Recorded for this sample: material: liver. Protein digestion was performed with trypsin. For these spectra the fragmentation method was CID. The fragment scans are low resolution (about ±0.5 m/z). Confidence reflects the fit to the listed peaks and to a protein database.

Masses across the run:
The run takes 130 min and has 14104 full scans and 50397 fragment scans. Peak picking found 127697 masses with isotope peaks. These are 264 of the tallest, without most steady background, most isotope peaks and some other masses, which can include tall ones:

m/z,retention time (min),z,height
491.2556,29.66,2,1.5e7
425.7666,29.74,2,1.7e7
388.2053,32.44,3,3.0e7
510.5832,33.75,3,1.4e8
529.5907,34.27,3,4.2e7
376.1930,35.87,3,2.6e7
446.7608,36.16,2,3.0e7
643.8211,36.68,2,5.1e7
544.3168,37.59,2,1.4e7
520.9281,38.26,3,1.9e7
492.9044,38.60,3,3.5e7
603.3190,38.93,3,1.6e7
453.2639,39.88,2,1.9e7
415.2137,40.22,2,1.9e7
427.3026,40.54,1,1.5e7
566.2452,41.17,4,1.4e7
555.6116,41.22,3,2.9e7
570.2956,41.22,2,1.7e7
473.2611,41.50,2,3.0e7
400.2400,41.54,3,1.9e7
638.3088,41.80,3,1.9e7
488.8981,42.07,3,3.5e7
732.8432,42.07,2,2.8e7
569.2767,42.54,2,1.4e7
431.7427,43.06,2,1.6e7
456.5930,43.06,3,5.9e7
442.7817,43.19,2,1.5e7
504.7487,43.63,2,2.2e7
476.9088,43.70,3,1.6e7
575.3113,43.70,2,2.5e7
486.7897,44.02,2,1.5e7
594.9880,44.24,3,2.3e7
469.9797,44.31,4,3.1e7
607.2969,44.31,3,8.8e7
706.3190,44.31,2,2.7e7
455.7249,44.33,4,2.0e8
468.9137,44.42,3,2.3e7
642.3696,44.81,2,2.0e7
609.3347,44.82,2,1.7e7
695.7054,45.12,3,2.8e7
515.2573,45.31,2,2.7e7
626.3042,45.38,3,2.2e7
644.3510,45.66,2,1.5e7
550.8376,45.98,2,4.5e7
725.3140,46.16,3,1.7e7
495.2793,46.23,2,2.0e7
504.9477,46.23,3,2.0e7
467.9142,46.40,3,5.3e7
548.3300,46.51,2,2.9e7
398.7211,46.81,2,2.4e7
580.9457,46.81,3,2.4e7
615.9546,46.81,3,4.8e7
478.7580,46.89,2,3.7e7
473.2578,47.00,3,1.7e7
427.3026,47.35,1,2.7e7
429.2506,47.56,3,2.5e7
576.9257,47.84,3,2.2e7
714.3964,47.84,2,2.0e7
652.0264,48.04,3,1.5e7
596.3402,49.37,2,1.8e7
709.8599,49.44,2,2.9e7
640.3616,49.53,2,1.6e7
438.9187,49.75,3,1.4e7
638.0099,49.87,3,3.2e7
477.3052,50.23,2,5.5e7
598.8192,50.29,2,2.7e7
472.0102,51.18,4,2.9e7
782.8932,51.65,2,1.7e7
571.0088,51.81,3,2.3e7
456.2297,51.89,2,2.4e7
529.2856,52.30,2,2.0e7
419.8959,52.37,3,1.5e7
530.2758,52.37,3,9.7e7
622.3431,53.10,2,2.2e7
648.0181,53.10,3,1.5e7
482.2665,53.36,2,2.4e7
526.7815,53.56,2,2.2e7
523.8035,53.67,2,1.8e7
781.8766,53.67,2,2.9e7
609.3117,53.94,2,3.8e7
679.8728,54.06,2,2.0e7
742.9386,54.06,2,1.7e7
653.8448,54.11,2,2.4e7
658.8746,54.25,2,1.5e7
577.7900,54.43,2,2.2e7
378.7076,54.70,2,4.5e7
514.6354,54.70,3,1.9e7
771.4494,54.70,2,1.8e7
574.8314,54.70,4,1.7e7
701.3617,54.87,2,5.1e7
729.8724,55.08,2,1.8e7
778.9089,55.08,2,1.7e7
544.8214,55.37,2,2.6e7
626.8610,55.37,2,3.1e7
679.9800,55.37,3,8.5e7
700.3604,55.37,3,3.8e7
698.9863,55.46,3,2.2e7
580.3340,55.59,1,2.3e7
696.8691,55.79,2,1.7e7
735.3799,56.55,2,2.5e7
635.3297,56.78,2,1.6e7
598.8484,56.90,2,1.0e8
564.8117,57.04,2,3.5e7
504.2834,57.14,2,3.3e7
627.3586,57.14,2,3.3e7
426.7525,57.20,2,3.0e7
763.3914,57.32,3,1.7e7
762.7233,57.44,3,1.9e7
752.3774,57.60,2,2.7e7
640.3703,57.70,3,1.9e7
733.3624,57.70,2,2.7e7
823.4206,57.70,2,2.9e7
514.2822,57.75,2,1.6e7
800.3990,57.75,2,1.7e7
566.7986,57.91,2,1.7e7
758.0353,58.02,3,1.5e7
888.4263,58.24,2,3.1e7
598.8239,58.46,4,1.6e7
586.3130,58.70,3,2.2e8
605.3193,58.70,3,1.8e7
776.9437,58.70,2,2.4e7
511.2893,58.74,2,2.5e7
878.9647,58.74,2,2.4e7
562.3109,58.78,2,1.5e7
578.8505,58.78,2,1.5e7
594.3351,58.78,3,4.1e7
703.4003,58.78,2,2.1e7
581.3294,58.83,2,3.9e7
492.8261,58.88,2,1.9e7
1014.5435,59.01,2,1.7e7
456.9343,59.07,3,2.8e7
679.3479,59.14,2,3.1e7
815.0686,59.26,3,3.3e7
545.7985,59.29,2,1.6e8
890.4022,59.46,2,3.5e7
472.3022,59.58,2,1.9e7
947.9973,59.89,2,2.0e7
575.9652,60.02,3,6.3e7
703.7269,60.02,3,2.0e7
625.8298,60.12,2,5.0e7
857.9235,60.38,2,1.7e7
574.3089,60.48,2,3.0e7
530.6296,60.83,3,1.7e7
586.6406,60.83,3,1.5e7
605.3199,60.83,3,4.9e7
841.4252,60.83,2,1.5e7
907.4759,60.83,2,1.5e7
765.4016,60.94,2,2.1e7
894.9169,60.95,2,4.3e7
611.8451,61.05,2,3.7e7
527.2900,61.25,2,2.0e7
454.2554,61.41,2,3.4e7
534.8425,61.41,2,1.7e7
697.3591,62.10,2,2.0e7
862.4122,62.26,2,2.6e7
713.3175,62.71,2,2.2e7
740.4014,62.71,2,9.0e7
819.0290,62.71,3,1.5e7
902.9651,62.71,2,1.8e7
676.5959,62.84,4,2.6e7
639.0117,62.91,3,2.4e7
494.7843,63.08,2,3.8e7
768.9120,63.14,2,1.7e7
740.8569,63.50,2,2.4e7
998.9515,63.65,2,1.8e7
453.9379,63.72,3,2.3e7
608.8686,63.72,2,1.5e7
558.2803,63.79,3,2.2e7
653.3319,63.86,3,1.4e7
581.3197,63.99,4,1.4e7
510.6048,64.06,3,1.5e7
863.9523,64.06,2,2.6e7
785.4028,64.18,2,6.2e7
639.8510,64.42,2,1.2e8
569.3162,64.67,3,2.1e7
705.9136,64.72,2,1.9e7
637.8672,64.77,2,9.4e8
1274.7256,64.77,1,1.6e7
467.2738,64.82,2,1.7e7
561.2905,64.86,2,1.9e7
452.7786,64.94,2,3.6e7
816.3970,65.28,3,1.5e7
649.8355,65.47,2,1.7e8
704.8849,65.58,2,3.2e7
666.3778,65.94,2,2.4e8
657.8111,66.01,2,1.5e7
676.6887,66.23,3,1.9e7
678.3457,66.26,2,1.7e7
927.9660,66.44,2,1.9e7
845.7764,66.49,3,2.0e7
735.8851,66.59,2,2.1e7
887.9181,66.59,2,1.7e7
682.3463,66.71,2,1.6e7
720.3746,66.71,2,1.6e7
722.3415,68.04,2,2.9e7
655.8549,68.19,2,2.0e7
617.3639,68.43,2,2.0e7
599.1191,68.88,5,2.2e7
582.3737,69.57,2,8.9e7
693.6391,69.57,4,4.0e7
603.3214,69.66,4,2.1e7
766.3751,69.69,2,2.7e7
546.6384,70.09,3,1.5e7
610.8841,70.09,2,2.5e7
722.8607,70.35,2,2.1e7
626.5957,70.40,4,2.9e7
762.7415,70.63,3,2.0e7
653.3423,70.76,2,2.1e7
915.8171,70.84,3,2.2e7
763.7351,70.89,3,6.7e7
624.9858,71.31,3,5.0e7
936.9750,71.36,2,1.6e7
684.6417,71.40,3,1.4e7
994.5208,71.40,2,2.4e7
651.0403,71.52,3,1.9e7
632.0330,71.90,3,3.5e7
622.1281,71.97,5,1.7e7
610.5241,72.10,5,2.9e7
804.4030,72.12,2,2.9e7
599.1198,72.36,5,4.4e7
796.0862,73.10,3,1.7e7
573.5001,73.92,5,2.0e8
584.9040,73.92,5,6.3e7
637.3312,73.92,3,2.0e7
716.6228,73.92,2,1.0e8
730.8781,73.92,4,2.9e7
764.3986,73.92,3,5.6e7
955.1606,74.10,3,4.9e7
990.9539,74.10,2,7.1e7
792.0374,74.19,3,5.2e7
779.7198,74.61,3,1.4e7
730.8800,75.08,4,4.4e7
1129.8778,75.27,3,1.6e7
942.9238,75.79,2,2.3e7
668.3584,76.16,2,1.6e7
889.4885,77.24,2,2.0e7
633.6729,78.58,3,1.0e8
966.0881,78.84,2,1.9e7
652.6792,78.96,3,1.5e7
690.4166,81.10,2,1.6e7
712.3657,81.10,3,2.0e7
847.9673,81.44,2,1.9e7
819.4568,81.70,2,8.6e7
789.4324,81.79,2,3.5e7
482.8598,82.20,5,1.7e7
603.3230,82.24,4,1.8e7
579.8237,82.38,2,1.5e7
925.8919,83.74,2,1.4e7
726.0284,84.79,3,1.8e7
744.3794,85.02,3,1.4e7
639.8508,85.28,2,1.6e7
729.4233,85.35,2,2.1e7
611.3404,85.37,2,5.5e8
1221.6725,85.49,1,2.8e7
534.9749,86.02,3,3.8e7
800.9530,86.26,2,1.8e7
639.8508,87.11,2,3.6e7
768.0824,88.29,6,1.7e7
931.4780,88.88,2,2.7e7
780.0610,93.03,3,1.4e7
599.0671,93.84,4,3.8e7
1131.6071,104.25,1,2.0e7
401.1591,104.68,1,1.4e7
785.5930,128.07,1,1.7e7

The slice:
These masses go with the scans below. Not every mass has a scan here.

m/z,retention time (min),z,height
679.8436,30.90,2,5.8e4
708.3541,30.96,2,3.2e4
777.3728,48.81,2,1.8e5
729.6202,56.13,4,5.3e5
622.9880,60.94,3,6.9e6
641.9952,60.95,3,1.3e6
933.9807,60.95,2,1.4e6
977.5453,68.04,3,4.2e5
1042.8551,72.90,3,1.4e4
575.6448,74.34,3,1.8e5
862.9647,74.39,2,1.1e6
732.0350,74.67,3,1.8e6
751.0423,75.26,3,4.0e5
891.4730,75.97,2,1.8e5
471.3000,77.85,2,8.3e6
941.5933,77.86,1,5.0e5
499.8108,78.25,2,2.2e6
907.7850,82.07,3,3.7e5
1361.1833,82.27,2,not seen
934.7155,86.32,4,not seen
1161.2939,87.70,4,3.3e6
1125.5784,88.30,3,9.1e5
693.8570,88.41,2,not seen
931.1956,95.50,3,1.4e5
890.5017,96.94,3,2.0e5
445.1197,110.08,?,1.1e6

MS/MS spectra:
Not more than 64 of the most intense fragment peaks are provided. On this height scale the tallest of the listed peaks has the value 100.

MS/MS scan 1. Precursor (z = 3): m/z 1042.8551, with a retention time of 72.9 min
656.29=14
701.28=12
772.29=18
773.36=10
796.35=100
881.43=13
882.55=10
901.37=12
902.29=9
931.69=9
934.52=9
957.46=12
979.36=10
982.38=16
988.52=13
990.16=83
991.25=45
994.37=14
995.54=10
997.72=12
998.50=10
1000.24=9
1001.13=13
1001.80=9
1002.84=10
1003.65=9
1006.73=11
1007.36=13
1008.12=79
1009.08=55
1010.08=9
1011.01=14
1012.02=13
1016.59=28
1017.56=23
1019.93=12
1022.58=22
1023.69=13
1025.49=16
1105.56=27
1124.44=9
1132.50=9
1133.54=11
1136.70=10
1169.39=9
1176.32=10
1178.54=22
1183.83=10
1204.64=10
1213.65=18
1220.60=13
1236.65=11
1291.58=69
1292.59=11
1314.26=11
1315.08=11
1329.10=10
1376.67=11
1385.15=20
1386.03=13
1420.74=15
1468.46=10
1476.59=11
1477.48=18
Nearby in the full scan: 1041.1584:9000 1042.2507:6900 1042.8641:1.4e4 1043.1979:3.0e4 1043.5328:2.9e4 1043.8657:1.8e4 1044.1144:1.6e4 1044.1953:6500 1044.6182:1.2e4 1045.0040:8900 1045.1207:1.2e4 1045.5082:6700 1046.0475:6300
Interpretation: RLTATLPQELSVC(cam)YFTNSGSEANDLALR, fairly confident
Fragment assignments:
b6: 656.29
y6: 701.28
y7: 772.29
y7 isotope: 773.36
b8: 881.43
y8: 901.37
y8 isotope: 902.29
y9: 988.52
b10-H2O: 1105.56
y11: 1132.50
b22++: 1213.65
b12-H2O: 1291.58

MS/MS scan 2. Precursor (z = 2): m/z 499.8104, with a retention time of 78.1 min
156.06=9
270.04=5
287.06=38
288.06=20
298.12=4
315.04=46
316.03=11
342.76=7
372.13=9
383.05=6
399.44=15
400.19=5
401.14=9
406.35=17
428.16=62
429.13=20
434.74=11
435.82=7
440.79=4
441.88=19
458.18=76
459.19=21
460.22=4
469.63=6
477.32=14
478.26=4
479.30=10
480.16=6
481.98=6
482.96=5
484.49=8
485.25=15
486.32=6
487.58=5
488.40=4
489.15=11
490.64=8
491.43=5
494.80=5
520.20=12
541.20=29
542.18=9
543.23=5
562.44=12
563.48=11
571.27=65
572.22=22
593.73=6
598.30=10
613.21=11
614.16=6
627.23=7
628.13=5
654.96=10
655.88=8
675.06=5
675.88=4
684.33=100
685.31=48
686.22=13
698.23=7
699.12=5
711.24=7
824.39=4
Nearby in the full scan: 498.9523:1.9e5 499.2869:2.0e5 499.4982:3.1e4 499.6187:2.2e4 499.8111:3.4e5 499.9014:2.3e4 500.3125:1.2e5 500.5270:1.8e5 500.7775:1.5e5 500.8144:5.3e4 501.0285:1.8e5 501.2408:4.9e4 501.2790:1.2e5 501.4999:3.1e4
Interpretation: (cam)-AWLLGLLR, fairly confident
Fragment assignments:
y2-H2O: 270.04
a2: 287.06
y2: 288.06
b2: 315.04
y6++: 342.76
a3: 400.19
y3: 401.14
b3: 428.16
b3 isotope: 429.13
y4: 458.18
y4 isotope: 459.19
b4: 541.20
b4 isotope: 542.18
y5: 571.27
y5 isotope: 572.22
b5: 598.30
y6: 684.33
y6 isotope: 685.31
b6: 711.24
b7: 824.39

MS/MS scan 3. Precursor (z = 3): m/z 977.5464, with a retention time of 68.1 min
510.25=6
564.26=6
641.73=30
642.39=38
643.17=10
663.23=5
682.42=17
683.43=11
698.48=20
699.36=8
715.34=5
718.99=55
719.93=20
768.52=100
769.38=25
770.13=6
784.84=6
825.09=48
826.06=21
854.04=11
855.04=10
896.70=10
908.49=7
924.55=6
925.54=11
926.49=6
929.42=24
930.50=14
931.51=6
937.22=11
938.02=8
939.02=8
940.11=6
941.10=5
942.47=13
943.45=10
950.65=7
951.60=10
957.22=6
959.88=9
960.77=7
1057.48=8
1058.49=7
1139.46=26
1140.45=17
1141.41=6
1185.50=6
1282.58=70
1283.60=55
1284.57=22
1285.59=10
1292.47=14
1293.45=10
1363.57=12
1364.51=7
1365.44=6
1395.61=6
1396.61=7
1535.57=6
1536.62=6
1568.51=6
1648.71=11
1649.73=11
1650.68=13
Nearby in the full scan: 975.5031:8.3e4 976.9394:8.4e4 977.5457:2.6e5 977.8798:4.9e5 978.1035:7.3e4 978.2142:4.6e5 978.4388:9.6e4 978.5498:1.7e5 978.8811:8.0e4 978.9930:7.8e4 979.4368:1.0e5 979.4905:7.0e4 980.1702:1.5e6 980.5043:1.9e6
Interpretation: no confident match

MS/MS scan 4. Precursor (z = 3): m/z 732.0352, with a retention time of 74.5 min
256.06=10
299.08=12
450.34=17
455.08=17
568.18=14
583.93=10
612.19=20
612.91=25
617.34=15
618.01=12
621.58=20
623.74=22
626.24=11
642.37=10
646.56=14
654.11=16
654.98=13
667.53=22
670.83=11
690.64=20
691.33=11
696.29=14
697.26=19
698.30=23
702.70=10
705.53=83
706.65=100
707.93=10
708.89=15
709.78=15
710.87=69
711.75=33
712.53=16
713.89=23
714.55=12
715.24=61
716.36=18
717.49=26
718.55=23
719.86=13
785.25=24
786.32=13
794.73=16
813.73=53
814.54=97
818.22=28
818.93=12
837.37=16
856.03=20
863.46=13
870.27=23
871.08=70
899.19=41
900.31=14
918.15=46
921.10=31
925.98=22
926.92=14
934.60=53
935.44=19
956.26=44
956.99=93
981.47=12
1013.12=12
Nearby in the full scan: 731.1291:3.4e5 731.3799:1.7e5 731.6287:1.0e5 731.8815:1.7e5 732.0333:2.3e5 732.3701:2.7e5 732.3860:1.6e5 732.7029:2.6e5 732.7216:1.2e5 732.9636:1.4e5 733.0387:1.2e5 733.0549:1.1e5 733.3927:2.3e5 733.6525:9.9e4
Interpretation: YYQLGC(cam)WGPGLPLYTLHR, fairly confident
Fragment assignments:
a2: 299.08
b3: 455.08
b4: 568.18
y10++: 583.93
y12++: 705.53
b6: 785.25
b6 isotope: 786.32
y14++: 813.73
y16++: 934.60

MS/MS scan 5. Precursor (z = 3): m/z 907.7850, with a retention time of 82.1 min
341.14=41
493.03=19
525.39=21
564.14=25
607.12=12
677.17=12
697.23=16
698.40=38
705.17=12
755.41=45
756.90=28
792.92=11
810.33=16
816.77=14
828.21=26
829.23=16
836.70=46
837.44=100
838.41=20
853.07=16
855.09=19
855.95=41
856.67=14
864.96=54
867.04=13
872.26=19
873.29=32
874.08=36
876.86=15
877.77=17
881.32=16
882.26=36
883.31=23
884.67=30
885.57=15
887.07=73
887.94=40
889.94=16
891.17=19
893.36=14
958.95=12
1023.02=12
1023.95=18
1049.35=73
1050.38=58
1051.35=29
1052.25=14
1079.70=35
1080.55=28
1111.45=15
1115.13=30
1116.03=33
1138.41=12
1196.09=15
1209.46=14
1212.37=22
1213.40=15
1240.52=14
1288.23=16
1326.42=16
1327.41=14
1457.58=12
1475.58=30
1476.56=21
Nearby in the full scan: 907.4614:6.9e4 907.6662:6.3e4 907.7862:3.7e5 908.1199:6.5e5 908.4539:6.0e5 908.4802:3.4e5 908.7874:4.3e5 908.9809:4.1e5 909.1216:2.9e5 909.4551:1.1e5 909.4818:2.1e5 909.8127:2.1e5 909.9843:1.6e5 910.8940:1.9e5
Interpretation: REPLGVC(cam)VGIGAWNYPFQIAC(cam)WK, confident
Fragment assignments:
y3: 493.03
y8++ or a5: 525.39
y4: 564.14
y5: 677.17
b13++: 698.40
b14++: 755.41
y11++: 756.90
b15++: 836.70
y14++: 877.77
b17++: 958.95
b18++: 1023.02
y8: 1049.35
y8 isotope: 1050.38
b19++: 1079.70
b20++: 1115.13
b11: 1138.41
y9: 1212.37
y9 isotope: 1213.40
b22++: 1288.23
y10: 1326.42
y10 isotope: 1327.41

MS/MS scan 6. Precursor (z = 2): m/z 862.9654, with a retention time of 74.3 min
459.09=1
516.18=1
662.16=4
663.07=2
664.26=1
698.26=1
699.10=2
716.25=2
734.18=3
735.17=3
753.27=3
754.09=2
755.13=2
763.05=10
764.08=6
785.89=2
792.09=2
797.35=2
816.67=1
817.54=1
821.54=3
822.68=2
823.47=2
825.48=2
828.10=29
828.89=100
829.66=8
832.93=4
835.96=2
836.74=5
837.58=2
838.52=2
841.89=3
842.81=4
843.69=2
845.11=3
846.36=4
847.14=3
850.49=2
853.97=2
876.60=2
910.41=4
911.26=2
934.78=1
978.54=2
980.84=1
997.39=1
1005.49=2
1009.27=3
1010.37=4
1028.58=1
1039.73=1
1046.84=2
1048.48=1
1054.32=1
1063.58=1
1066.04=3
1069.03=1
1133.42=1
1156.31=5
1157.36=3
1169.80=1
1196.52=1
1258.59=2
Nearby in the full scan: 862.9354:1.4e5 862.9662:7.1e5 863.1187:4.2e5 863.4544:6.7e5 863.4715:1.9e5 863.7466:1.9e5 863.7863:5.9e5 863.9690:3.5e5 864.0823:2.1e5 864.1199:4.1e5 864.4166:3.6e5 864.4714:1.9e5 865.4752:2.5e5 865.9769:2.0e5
Interpretation: SIGPLTFVFTGTGNVSK, fairly confident
Fragment assignments:
y7: 662.16
y7 isotope: 663.07
y14++: 734.18
y8: 763.05
y9: 910.41
y9 isotope: 911.26
y10: 1009.27
y11: 1156.31
y11 isotope: 1157.36

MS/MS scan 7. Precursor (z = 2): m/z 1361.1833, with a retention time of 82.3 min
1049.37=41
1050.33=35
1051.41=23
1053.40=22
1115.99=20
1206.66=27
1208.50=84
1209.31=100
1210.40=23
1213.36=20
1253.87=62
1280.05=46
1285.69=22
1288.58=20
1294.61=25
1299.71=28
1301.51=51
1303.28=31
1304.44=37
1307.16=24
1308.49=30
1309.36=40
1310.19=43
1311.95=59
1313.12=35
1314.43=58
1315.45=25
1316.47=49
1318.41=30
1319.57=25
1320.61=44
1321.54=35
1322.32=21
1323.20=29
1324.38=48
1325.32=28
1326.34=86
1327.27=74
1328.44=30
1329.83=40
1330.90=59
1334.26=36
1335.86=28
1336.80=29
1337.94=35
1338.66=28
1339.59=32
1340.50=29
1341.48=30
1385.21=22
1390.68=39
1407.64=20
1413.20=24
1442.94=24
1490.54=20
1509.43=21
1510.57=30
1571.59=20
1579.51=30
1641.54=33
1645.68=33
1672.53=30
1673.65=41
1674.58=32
Interpretation: REPLGVC(cam)VGIGAWNYPFQIAC(cam)WK, tentative
Fragment assignments:
y8: 1049.37
y8 isotope: 1050.33
a10: 1053.40
b12: 1209.31
b12 isotope: 1210.40
y10-H2O: 1308.49
y10: 1326.34
y10 isotope: 1327.27
b14: 1509.43
b15: 1672.53

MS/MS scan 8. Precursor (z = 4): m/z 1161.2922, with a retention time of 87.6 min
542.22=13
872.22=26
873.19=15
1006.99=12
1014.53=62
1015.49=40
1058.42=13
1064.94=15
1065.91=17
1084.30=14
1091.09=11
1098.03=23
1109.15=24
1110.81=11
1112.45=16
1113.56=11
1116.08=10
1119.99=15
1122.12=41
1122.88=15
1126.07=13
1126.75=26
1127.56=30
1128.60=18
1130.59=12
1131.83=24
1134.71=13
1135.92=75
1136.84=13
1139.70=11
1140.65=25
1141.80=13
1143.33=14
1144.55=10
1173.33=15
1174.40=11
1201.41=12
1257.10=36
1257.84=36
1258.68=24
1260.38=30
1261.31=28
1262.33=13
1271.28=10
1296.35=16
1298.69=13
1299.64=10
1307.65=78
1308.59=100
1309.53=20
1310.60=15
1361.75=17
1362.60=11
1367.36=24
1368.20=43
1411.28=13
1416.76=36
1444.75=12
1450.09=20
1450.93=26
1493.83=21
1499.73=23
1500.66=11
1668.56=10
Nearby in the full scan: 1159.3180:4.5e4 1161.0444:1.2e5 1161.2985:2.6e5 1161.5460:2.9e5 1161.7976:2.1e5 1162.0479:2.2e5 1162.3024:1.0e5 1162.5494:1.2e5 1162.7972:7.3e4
Interpretation: GLATFC(cam)LDKEALKDEYDDLSDLTPAQQETLSDWDSQFTFK isolated at M+1, fairly confident
Fragment assignments:
y4: 542.22
y7: 872.22
y7 isotope: 873.19
y17++: 1014.53
y8: 1058.42
y18++: 1064.94
b20++: 1143.33
y9: 1173.33
y9 isotope: 1174.40
b22++: 1257.10
y10: 1260.38
y10 isotope: 1261.31
b23-H2O++: 1298.69
b23++: 1307.65
b36+++: 1367.36
b38+++: 1450.09

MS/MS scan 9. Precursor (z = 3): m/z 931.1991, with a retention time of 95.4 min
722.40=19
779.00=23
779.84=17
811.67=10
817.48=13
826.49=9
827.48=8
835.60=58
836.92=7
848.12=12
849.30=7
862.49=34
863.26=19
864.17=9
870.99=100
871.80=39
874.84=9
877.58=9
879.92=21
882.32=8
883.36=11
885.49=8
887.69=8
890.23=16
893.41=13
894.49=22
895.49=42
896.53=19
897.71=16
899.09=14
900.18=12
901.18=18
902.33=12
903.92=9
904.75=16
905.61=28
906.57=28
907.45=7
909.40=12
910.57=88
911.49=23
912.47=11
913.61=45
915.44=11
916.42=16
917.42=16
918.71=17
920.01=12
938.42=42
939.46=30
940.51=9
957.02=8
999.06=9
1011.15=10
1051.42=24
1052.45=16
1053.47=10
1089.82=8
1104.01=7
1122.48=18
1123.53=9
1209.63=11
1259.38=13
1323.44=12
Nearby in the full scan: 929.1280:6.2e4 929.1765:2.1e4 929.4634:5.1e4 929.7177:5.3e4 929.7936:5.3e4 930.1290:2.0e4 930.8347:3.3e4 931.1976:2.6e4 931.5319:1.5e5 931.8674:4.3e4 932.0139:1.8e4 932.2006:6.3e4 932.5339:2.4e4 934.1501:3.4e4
Interpretation: (cam)-FRLQNPDLDSEALLALPLLQLVQK, doubtful; or FRLQNPDLD(cam)SEALLALPLLQLVQK, doubtful; or FRLQNPDLDSE(cam)ALLALPLLQLVQK, doubtful
Fragment assignments, taking the likeliest candidate:
b12++: 722.40
b13++: 779.00
b14++: 835.60
b15++: 870.99
y8: 938.42
y8 isotope: 939.46
y9: 1051.42
y9 isotope: 1052.45
y10: 1122.48
y10 isotope: 1123.53
b21++: 1209.63

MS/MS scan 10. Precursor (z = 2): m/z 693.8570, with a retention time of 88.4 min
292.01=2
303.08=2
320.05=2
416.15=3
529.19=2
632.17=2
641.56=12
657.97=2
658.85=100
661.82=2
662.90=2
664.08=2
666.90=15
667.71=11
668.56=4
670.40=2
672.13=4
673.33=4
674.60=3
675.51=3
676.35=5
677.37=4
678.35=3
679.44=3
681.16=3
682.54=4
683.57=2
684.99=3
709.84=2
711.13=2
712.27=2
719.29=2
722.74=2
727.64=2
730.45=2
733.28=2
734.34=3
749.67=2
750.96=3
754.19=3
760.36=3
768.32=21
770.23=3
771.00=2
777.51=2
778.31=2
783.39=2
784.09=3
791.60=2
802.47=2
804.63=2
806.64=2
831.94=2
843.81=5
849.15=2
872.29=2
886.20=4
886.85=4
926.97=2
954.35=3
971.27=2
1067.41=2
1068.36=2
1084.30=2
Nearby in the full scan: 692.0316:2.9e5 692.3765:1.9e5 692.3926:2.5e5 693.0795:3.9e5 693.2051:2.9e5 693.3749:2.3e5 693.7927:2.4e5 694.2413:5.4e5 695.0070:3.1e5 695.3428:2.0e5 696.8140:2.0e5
Interpretation: (cam)-DFIDYFLIQR, doubtful
Fragment assignments:
y3: 416.15
y4: 529.19
y5: 676.35
b7: 971.27

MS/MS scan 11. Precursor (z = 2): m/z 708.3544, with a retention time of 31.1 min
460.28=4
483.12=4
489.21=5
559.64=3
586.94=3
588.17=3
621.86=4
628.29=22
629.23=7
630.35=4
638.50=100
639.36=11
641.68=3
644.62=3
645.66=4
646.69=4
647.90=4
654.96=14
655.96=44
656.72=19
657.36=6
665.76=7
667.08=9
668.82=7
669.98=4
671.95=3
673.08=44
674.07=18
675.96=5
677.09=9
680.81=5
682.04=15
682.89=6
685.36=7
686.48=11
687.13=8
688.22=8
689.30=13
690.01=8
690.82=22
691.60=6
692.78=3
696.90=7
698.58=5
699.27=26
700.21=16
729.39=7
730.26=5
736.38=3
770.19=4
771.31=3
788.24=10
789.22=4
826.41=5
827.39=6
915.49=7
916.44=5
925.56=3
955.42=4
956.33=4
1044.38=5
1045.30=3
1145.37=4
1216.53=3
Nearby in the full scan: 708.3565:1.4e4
Interpretation: (cam)-AAATEDATPAALEK, leaning
Fragment assignments:
y4: 460.28
b5-H2O: 483.12
y6: 628.29
y6 isotope: 629.23
b7: 687.13
precursor-H2O++: 699.27
y7: 729.39
b8-H2O: 770.19
b8: 788.24
b8 isotope: 789.22
y9: 915.49
y9 isotope: 916.44
b10: 956.33
y10: 1044.38
y10 isotope: 1045.30
y12: 1216.53

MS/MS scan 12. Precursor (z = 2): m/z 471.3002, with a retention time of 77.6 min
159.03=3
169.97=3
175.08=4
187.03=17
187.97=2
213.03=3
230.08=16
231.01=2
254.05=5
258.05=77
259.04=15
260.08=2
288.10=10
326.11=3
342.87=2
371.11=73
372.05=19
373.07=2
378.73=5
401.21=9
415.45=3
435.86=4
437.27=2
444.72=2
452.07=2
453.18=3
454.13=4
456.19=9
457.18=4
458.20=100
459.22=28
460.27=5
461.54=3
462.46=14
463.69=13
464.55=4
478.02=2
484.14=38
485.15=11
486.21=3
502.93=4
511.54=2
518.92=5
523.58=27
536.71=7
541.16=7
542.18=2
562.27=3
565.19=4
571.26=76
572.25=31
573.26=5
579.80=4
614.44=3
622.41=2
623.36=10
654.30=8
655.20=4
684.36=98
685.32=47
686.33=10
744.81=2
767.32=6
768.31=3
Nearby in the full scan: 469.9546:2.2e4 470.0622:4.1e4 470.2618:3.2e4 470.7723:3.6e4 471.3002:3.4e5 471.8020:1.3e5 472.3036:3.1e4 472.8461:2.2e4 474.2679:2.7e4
Relative to scan 2, the neutral mass is about 57.02 Da lighter. Recurring here: scan 2's y2, y3, y4, y5 and y6. Shifted by that mass: scan 2's b2 to 258.05, b3 to 371.11, b4 to 484.14, b5 to 541.16, b6 to 654.30.
Interpretation: AWLLGLLR, confident
Fragment assignments:
immonium W: 159.03
y1: 175.08
a2: 230.08
b2: 258.05
y2: 288.10
b3: 371.11
b3 isotope: 372.05
y3: 401.21
a4: 456.19
y4: 458.20
y4 isotope: 459.22
precursor-H2O++: 462.46
b4: 484.14
b4 isotope: 485.15
b5: 541.16
b5 isotope: 542.18
y5: 571.26
y5 isotope: 572.25
b6: 654.30
b6 isotope: 655.20
y6: 684.36
y6 isotope: 685.32
b7: 767.32
b7 isotope: 768.31

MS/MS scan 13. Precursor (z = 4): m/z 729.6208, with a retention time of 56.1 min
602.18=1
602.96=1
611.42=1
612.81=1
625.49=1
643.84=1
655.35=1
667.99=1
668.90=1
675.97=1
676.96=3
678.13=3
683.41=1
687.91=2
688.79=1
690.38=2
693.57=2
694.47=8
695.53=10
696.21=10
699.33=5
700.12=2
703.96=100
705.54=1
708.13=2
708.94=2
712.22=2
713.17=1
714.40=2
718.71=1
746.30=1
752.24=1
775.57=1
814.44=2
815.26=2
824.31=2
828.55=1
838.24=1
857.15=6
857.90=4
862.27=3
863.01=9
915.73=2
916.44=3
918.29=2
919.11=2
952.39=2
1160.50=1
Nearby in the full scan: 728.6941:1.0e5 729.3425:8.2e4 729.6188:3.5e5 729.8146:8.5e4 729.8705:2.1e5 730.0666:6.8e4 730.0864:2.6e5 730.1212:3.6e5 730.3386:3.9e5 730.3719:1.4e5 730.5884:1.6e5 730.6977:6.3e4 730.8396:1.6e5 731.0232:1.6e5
Interpretation: (cam)-IC(cam)DFSNASKPQTIQESTGGIVEVLHK, doubtful
Fragment assignments:
y13++: 699.33
b12++: 703.96

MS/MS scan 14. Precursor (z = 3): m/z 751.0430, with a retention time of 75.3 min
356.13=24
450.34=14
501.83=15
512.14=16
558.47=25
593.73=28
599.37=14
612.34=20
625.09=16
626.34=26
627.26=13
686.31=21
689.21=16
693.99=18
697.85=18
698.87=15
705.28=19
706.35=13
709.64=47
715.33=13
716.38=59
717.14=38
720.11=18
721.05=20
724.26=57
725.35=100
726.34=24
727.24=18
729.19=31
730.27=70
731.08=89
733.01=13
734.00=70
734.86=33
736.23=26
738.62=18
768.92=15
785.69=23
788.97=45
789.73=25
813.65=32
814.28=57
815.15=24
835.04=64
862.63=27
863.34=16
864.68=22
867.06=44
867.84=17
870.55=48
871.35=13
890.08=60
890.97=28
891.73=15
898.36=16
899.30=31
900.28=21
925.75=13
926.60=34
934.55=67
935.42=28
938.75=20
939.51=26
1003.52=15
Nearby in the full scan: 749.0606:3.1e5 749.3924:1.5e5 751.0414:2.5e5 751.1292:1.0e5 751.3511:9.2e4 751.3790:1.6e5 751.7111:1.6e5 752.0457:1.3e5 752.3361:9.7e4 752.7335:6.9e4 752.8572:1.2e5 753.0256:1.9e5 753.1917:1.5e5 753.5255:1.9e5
Interpretation: (cam)-YYQLGC(cam)WGPGLPLYTLHR, doubtful
Fragment assignments:
a2: 356.13
b3: 512.14
y11++: 612.34
y5: 689.21
b12-H2O++: 716.38
b12++: 725.35
y13++: 785.69
y14++: 814.28
b14++: 863.34
y15++: 870.55
y7: 899.30
y7 isotope: 900.28
y16++: 934.55

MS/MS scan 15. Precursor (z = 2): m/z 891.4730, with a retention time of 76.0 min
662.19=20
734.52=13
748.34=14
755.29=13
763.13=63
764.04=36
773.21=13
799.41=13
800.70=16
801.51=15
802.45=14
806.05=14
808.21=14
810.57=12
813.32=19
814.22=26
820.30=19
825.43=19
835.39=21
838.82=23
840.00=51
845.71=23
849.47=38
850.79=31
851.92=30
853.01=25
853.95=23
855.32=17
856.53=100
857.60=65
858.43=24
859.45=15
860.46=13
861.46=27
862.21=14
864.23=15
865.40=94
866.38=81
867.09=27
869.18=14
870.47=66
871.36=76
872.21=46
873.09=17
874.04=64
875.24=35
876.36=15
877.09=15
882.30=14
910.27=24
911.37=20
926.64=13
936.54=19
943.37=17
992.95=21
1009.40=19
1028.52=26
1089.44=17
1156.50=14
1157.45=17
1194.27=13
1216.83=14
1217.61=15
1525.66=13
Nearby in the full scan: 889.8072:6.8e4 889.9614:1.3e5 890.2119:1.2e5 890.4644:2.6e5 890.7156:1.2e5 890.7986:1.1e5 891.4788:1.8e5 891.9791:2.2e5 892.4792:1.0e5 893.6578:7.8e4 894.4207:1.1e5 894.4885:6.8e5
Interpretation: (cam)-SIGPLTFVFTGTGNVSK, doubtful
Fragment assignments:
y7: 662.19
b7-H2O: 755.29
y8: 763.13
y8 isotope: 764.04
b7: 773.21
precursor-H2O++: 882.30
y9: 910.27
y10: 1009.40
y11: 1156.50

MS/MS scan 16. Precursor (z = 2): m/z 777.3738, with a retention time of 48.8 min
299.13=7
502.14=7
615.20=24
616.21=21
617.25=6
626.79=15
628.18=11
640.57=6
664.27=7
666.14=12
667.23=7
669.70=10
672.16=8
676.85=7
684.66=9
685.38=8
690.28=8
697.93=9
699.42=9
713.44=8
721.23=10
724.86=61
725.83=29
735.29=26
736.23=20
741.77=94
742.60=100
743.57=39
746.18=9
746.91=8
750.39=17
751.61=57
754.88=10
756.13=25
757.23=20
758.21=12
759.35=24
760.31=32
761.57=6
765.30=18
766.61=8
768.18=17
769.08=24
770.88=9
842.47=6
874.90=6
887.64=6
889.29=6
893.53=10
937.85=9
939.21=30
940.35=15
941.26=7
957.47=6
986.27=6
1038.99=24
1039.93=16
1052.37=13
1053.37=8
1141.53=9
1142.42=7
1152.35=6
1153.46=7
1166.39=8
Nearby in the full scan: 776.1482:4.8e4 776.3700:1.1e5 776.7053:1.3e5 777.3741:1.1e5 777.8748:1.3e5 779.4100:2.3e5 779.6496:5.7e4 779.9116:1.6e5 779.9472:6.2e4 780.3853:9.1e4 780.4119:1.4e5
Interpretation: (cam)-GATTNIC(cam)YNVLDR, doubtful
Fragment assignments:
b6: 615.20
y5: 616.21
y5 isotope: 617.25
y11++: 684.66
precursor-H2O++: 768.18
y7: 939.21
y7 isotope: 940.35
y8 or b9: 1052.37
y9: 1166.39

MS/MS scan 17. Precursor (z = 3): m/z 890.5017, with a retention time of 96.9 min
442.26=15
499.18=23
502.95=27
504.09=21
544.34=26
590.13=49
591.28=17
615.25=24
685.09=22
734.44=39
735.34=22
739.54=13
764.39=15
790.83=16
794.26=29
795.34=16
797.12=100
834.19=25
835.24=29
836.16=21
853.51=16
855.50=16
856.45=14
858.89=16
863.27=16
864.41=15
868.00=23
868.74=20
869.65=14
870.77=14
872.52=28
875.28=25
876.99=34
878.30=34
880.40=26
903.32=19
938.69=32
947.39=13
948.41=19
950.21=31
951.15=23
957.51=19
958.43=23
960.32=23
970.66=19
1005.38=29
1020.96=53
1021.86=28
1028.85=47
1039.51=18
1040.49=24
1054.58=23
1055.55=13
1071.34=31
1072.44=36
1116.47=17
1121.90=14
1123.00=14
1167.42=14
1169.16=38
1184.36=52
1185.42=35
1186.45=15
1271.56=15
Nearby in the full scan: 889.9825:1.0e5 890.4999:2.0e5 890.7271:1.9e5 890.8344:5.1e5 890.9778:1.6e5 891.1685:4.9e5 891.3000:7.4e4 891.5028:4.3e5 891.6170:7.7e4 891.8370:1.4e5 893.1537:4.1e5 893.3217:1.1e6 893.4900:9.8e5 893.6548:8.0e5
Interpretation: (pyro)-QGIPGPKPLPFLGTVLNYYKGLWK, fairly confident
Fragment assignments:
y4: 502.95
b15-H2O++: 734.44
y6: 794.26
y6 isotope: 795.34
b18++: 938.69
y7: 957.51
y8: 1071.34
y9-NH3: 1167.42
b22++: 1169.16
y9: 1184.36
y9 isotope: 1185.42

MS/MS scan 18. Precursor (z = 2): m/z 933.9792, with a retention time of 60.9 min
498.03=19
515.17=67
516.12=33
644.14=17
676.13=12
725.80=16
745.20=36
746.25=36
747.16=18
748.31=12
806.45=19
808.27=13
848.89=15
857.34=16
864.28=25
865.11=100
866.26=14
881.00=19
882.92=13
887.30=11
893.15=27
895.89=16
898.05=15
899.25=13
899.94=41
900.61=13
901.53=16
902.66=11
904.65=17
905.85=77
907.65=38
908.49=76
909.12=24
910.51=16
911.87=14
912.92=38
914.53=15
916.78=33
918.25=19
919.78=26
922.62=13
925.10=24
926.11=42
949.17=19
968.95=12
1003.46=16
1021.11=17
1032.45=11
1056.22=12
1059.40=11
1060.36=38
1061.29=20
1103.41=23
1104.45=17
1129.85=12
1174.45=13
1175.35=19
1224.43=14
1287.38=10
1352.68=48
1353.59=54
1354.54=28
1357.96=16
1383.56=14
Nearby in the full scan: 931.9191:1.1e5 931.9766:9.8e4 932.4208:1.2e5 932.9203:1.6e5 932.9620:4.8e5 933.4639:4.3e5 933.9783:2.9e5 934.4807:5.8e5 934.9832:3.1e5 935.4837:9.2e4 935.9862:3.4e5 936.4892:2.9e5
Interpretation: RGWDENVYYTVPLVR, fairly confident
Fragment assignments:
b4: 515.17
b5: 644.14
b7: 857.34
precursor-H2O++: 925.10
b8-NH3: 1003.46
y11: 1352.68
b11: 1383.56

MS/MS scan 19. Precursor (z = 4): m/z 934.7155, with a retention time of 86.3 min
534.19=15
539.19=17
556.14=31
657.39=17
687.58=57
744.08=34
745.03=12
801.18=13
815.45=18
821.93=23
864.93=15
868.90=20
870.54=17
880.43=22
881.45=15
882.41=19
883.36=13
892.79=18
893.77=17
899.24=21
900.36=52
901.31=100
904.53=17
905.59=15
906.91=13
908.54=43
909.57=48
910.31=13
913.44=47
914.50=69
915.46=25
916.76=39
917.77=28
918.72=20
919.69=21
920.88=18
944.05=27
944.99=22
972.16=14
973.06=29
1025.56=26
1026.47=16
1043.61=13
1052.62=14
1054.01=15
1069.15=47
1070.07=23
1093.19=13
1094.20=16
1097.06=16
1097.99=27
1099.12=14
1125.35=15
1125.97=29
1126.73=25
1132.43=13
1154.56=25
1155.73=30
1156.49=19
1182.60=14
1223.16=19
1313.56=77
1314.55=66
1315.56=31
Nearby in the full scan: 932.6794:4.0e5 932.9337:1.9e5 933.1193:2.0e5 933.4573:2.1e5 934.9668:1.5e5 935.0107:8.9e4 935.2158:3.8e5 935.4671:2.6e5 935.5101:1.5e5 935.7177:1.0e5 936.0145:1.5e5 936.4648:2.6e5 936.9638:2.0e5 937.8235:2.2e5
Interpretation: no peptide assigned

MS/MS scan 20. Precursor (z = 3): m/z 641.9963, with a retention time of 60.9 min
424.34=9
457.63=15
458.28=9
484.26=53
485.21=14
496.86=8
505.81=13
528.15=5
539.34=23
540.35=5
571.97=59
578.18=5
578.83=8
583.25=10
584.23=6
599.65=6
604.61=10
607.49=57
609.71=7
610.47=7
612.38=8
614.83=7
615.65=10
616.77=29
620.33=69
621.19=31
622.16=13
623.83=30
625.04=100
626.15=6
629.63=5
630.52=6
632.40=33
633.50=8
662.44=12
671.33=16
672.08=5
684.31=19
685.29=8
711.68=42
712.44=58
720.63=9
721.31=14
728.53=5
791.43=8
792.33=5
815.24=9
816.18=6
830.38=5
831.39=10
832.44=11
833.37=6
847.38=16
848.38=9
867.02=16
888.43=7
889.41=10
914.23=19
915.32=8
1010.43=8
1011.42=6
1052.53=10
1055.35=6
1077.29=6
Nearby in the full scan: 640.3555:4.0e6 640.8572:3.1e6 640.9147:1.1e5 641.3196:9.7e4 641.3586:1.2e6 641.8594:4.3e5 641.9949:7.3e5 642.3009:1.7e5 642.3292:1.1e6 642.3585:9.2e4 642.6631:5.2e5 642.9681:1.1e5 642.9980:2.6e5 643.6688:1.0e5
Interpretation: (cam)-RGWDENVYYTVPLVR, tentative; or RGWD(cam)ENVYYTVPLVR, doubtful; or RGWDE(cam)NVYYTVPLVR, doubtful
Fragment assignments, taking the likeliest candidate:
y7++: 424.34
b7++: 457.63
y4: 484.26
y4 isotope: 485.21
y8-H2O++: 496.86
y8++: 505.81
b8++: 539.34
b4: 571.97
y5: 583.25
b10++: 671.33
y6: 684.31
y6 isotope: 685.29
b11-H2O++: 711.68
b11++: 720.63
b6: 815.24
b6 isotope: 816.18
y7: 847.38
y7 isotope: 848.38
b7: 914.23
b7 isotope: 915.32
y8: 1010.43
y8 isotope: 1011.42
b8: 1077.29

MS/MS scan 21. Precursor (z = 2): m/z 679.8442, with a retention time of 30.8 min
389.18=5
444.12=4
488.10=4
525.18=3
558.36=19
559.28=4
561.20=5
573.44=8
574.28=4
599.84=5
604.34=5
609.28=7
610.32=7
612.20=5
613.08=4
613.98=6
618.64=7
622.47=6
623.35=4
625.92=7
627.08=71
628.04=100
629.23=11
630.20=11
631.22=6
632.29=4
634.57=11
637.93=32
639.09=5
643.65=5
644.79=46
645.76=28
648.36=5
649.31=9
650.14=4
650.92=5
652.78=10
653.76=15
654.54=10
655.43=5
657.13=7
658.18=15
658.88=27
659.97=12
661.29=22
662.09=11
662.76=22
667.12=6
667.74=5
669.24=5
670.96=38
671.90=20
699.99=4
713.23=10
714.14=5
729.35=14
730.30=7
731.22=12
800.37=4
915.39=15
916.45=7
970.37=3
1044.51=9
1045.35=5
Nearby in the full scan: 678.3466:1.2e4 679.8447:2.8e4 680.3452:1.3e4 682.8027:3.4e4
Interpretation: AAATEDATPAALEK, confident
Fragment assignments:
y3: 389.18
b5: 444.12
y11++: 573.44
b7-H2O: 612.20
y13++: 644.79
precursor-H2O++: 670.96
b8-H2O: 713.23
b8-H2O isotope: 714.14
y7: 729.35
y7 isotope: 730.30
b8: 731.22
y8: 800.37
y9: 915.39
y9 isotope: 916.45
b11: 970.37
y10: 1044.51
y10 isotope: 1045.35

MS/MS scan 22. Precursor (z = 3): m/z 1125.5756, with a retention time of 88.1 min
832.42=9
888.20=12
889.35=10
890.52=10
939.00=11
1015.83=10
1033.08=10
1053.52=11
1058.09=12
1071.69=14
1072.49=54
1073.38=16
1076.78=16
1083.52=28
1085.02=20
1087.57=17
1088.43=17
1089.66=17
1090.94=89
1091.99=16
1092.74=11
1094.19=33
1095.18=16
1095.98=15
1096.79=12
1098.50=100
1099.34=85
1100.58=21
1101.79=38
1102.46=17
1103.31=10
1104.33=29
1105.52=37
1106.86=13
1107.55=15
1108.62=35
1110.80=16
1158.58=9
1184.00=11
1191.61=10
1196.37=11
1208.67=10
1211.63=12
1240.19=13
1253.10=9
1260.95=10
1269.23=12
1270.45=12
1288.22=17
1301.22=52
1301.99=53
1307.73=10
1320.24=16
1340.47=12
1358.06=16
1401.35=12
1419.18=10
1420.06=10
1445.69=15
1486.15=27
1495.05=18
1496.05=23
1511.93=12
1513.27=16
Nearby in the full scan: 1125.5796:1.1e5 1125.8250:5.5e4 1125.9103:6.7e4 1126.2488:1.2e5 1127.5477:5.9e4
Interpretation: LTGLTSSIPDM(ox)ILGHLFSQEELSGN(deam)SELIQK, doubtful; or LTGLTSSIPDM(ox)ILGHLFSQEELSGNSELIQ(deam)K, doubtful
Fragment assignments, taking the likeliest candidate:
y7: 832.42
y22++: 1253.10
y23++: 1301.99
y27++: 1496.05

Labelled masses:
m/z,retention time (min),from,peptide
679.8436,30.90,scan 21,AAATEDATPAALEK
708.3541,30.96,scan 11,(cam)-AAATEDATPAALEK (uncertain)
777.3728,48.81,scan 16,(cam)-GATTNIC(cam)YNVLDR (only a guess)
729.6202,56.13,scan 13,(cam)-IC(cam)DFSNASKPQTIQESTGGIVEVLHK (only a guess)
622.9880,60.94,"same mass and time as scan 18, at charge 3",RGWDENVYYTVPLVR
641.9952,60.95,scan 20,(cam)-RGWDENVYYTVPLVR (only a guess)
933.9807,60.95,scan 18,RGWDENVYYTVPLVR
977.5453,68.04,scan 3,unassigned
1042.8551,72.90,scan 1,RLTATLPQELSVC(cam)YFTNSGSEANDLALR
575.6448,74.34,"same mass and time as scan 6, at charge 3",SIGPLTFVFTGTGNVSK
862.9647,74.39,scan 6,SIGPLTFVFTGTGNVSK
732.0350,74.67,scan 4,YYQLGC(cam)WGPGLPLYTLHR
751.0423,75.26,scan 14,(cam)-YYQLGC(cam)WGPGLPLYTLHR (only a guess)
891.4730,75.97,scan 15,(cam)-SIGPLTFVFTGTGNVSK (only a guess)
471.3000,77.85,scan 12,AWLLGLLR
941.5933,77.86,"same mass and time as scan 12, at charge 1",AWLLGLLR
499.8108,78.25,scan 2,(cam)-AWLLGLLR
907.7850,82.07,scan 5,REPLGVC(cam)VGIGAWNYPFQIAC(cam)WK
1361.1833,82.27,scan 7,REPLGVC(cam)VGIGAWNYPFQIAC(cam)WK (uncertain)
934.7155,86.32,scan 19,unassigned
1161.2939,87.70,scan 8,GLATFC(cam)LDKEALKDEYDDLSDLTPAQQETLSDWDSQFTFK isolated at M+1
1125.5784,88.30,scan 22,LTGLTSSIPDM(ox)ILGHLFSQEELSGN(deam)SELIQK (only a guess)
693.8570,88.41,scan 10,(cam)-DFIDYFLIQR (only a guess)
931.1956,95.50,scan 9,(cam)-FRLQNPDLDSEALLALPLLQLVQK (only a guess)
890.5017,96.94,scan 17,(pyro)-QGIPGPKPLPFLGTVLNYYKGLWK
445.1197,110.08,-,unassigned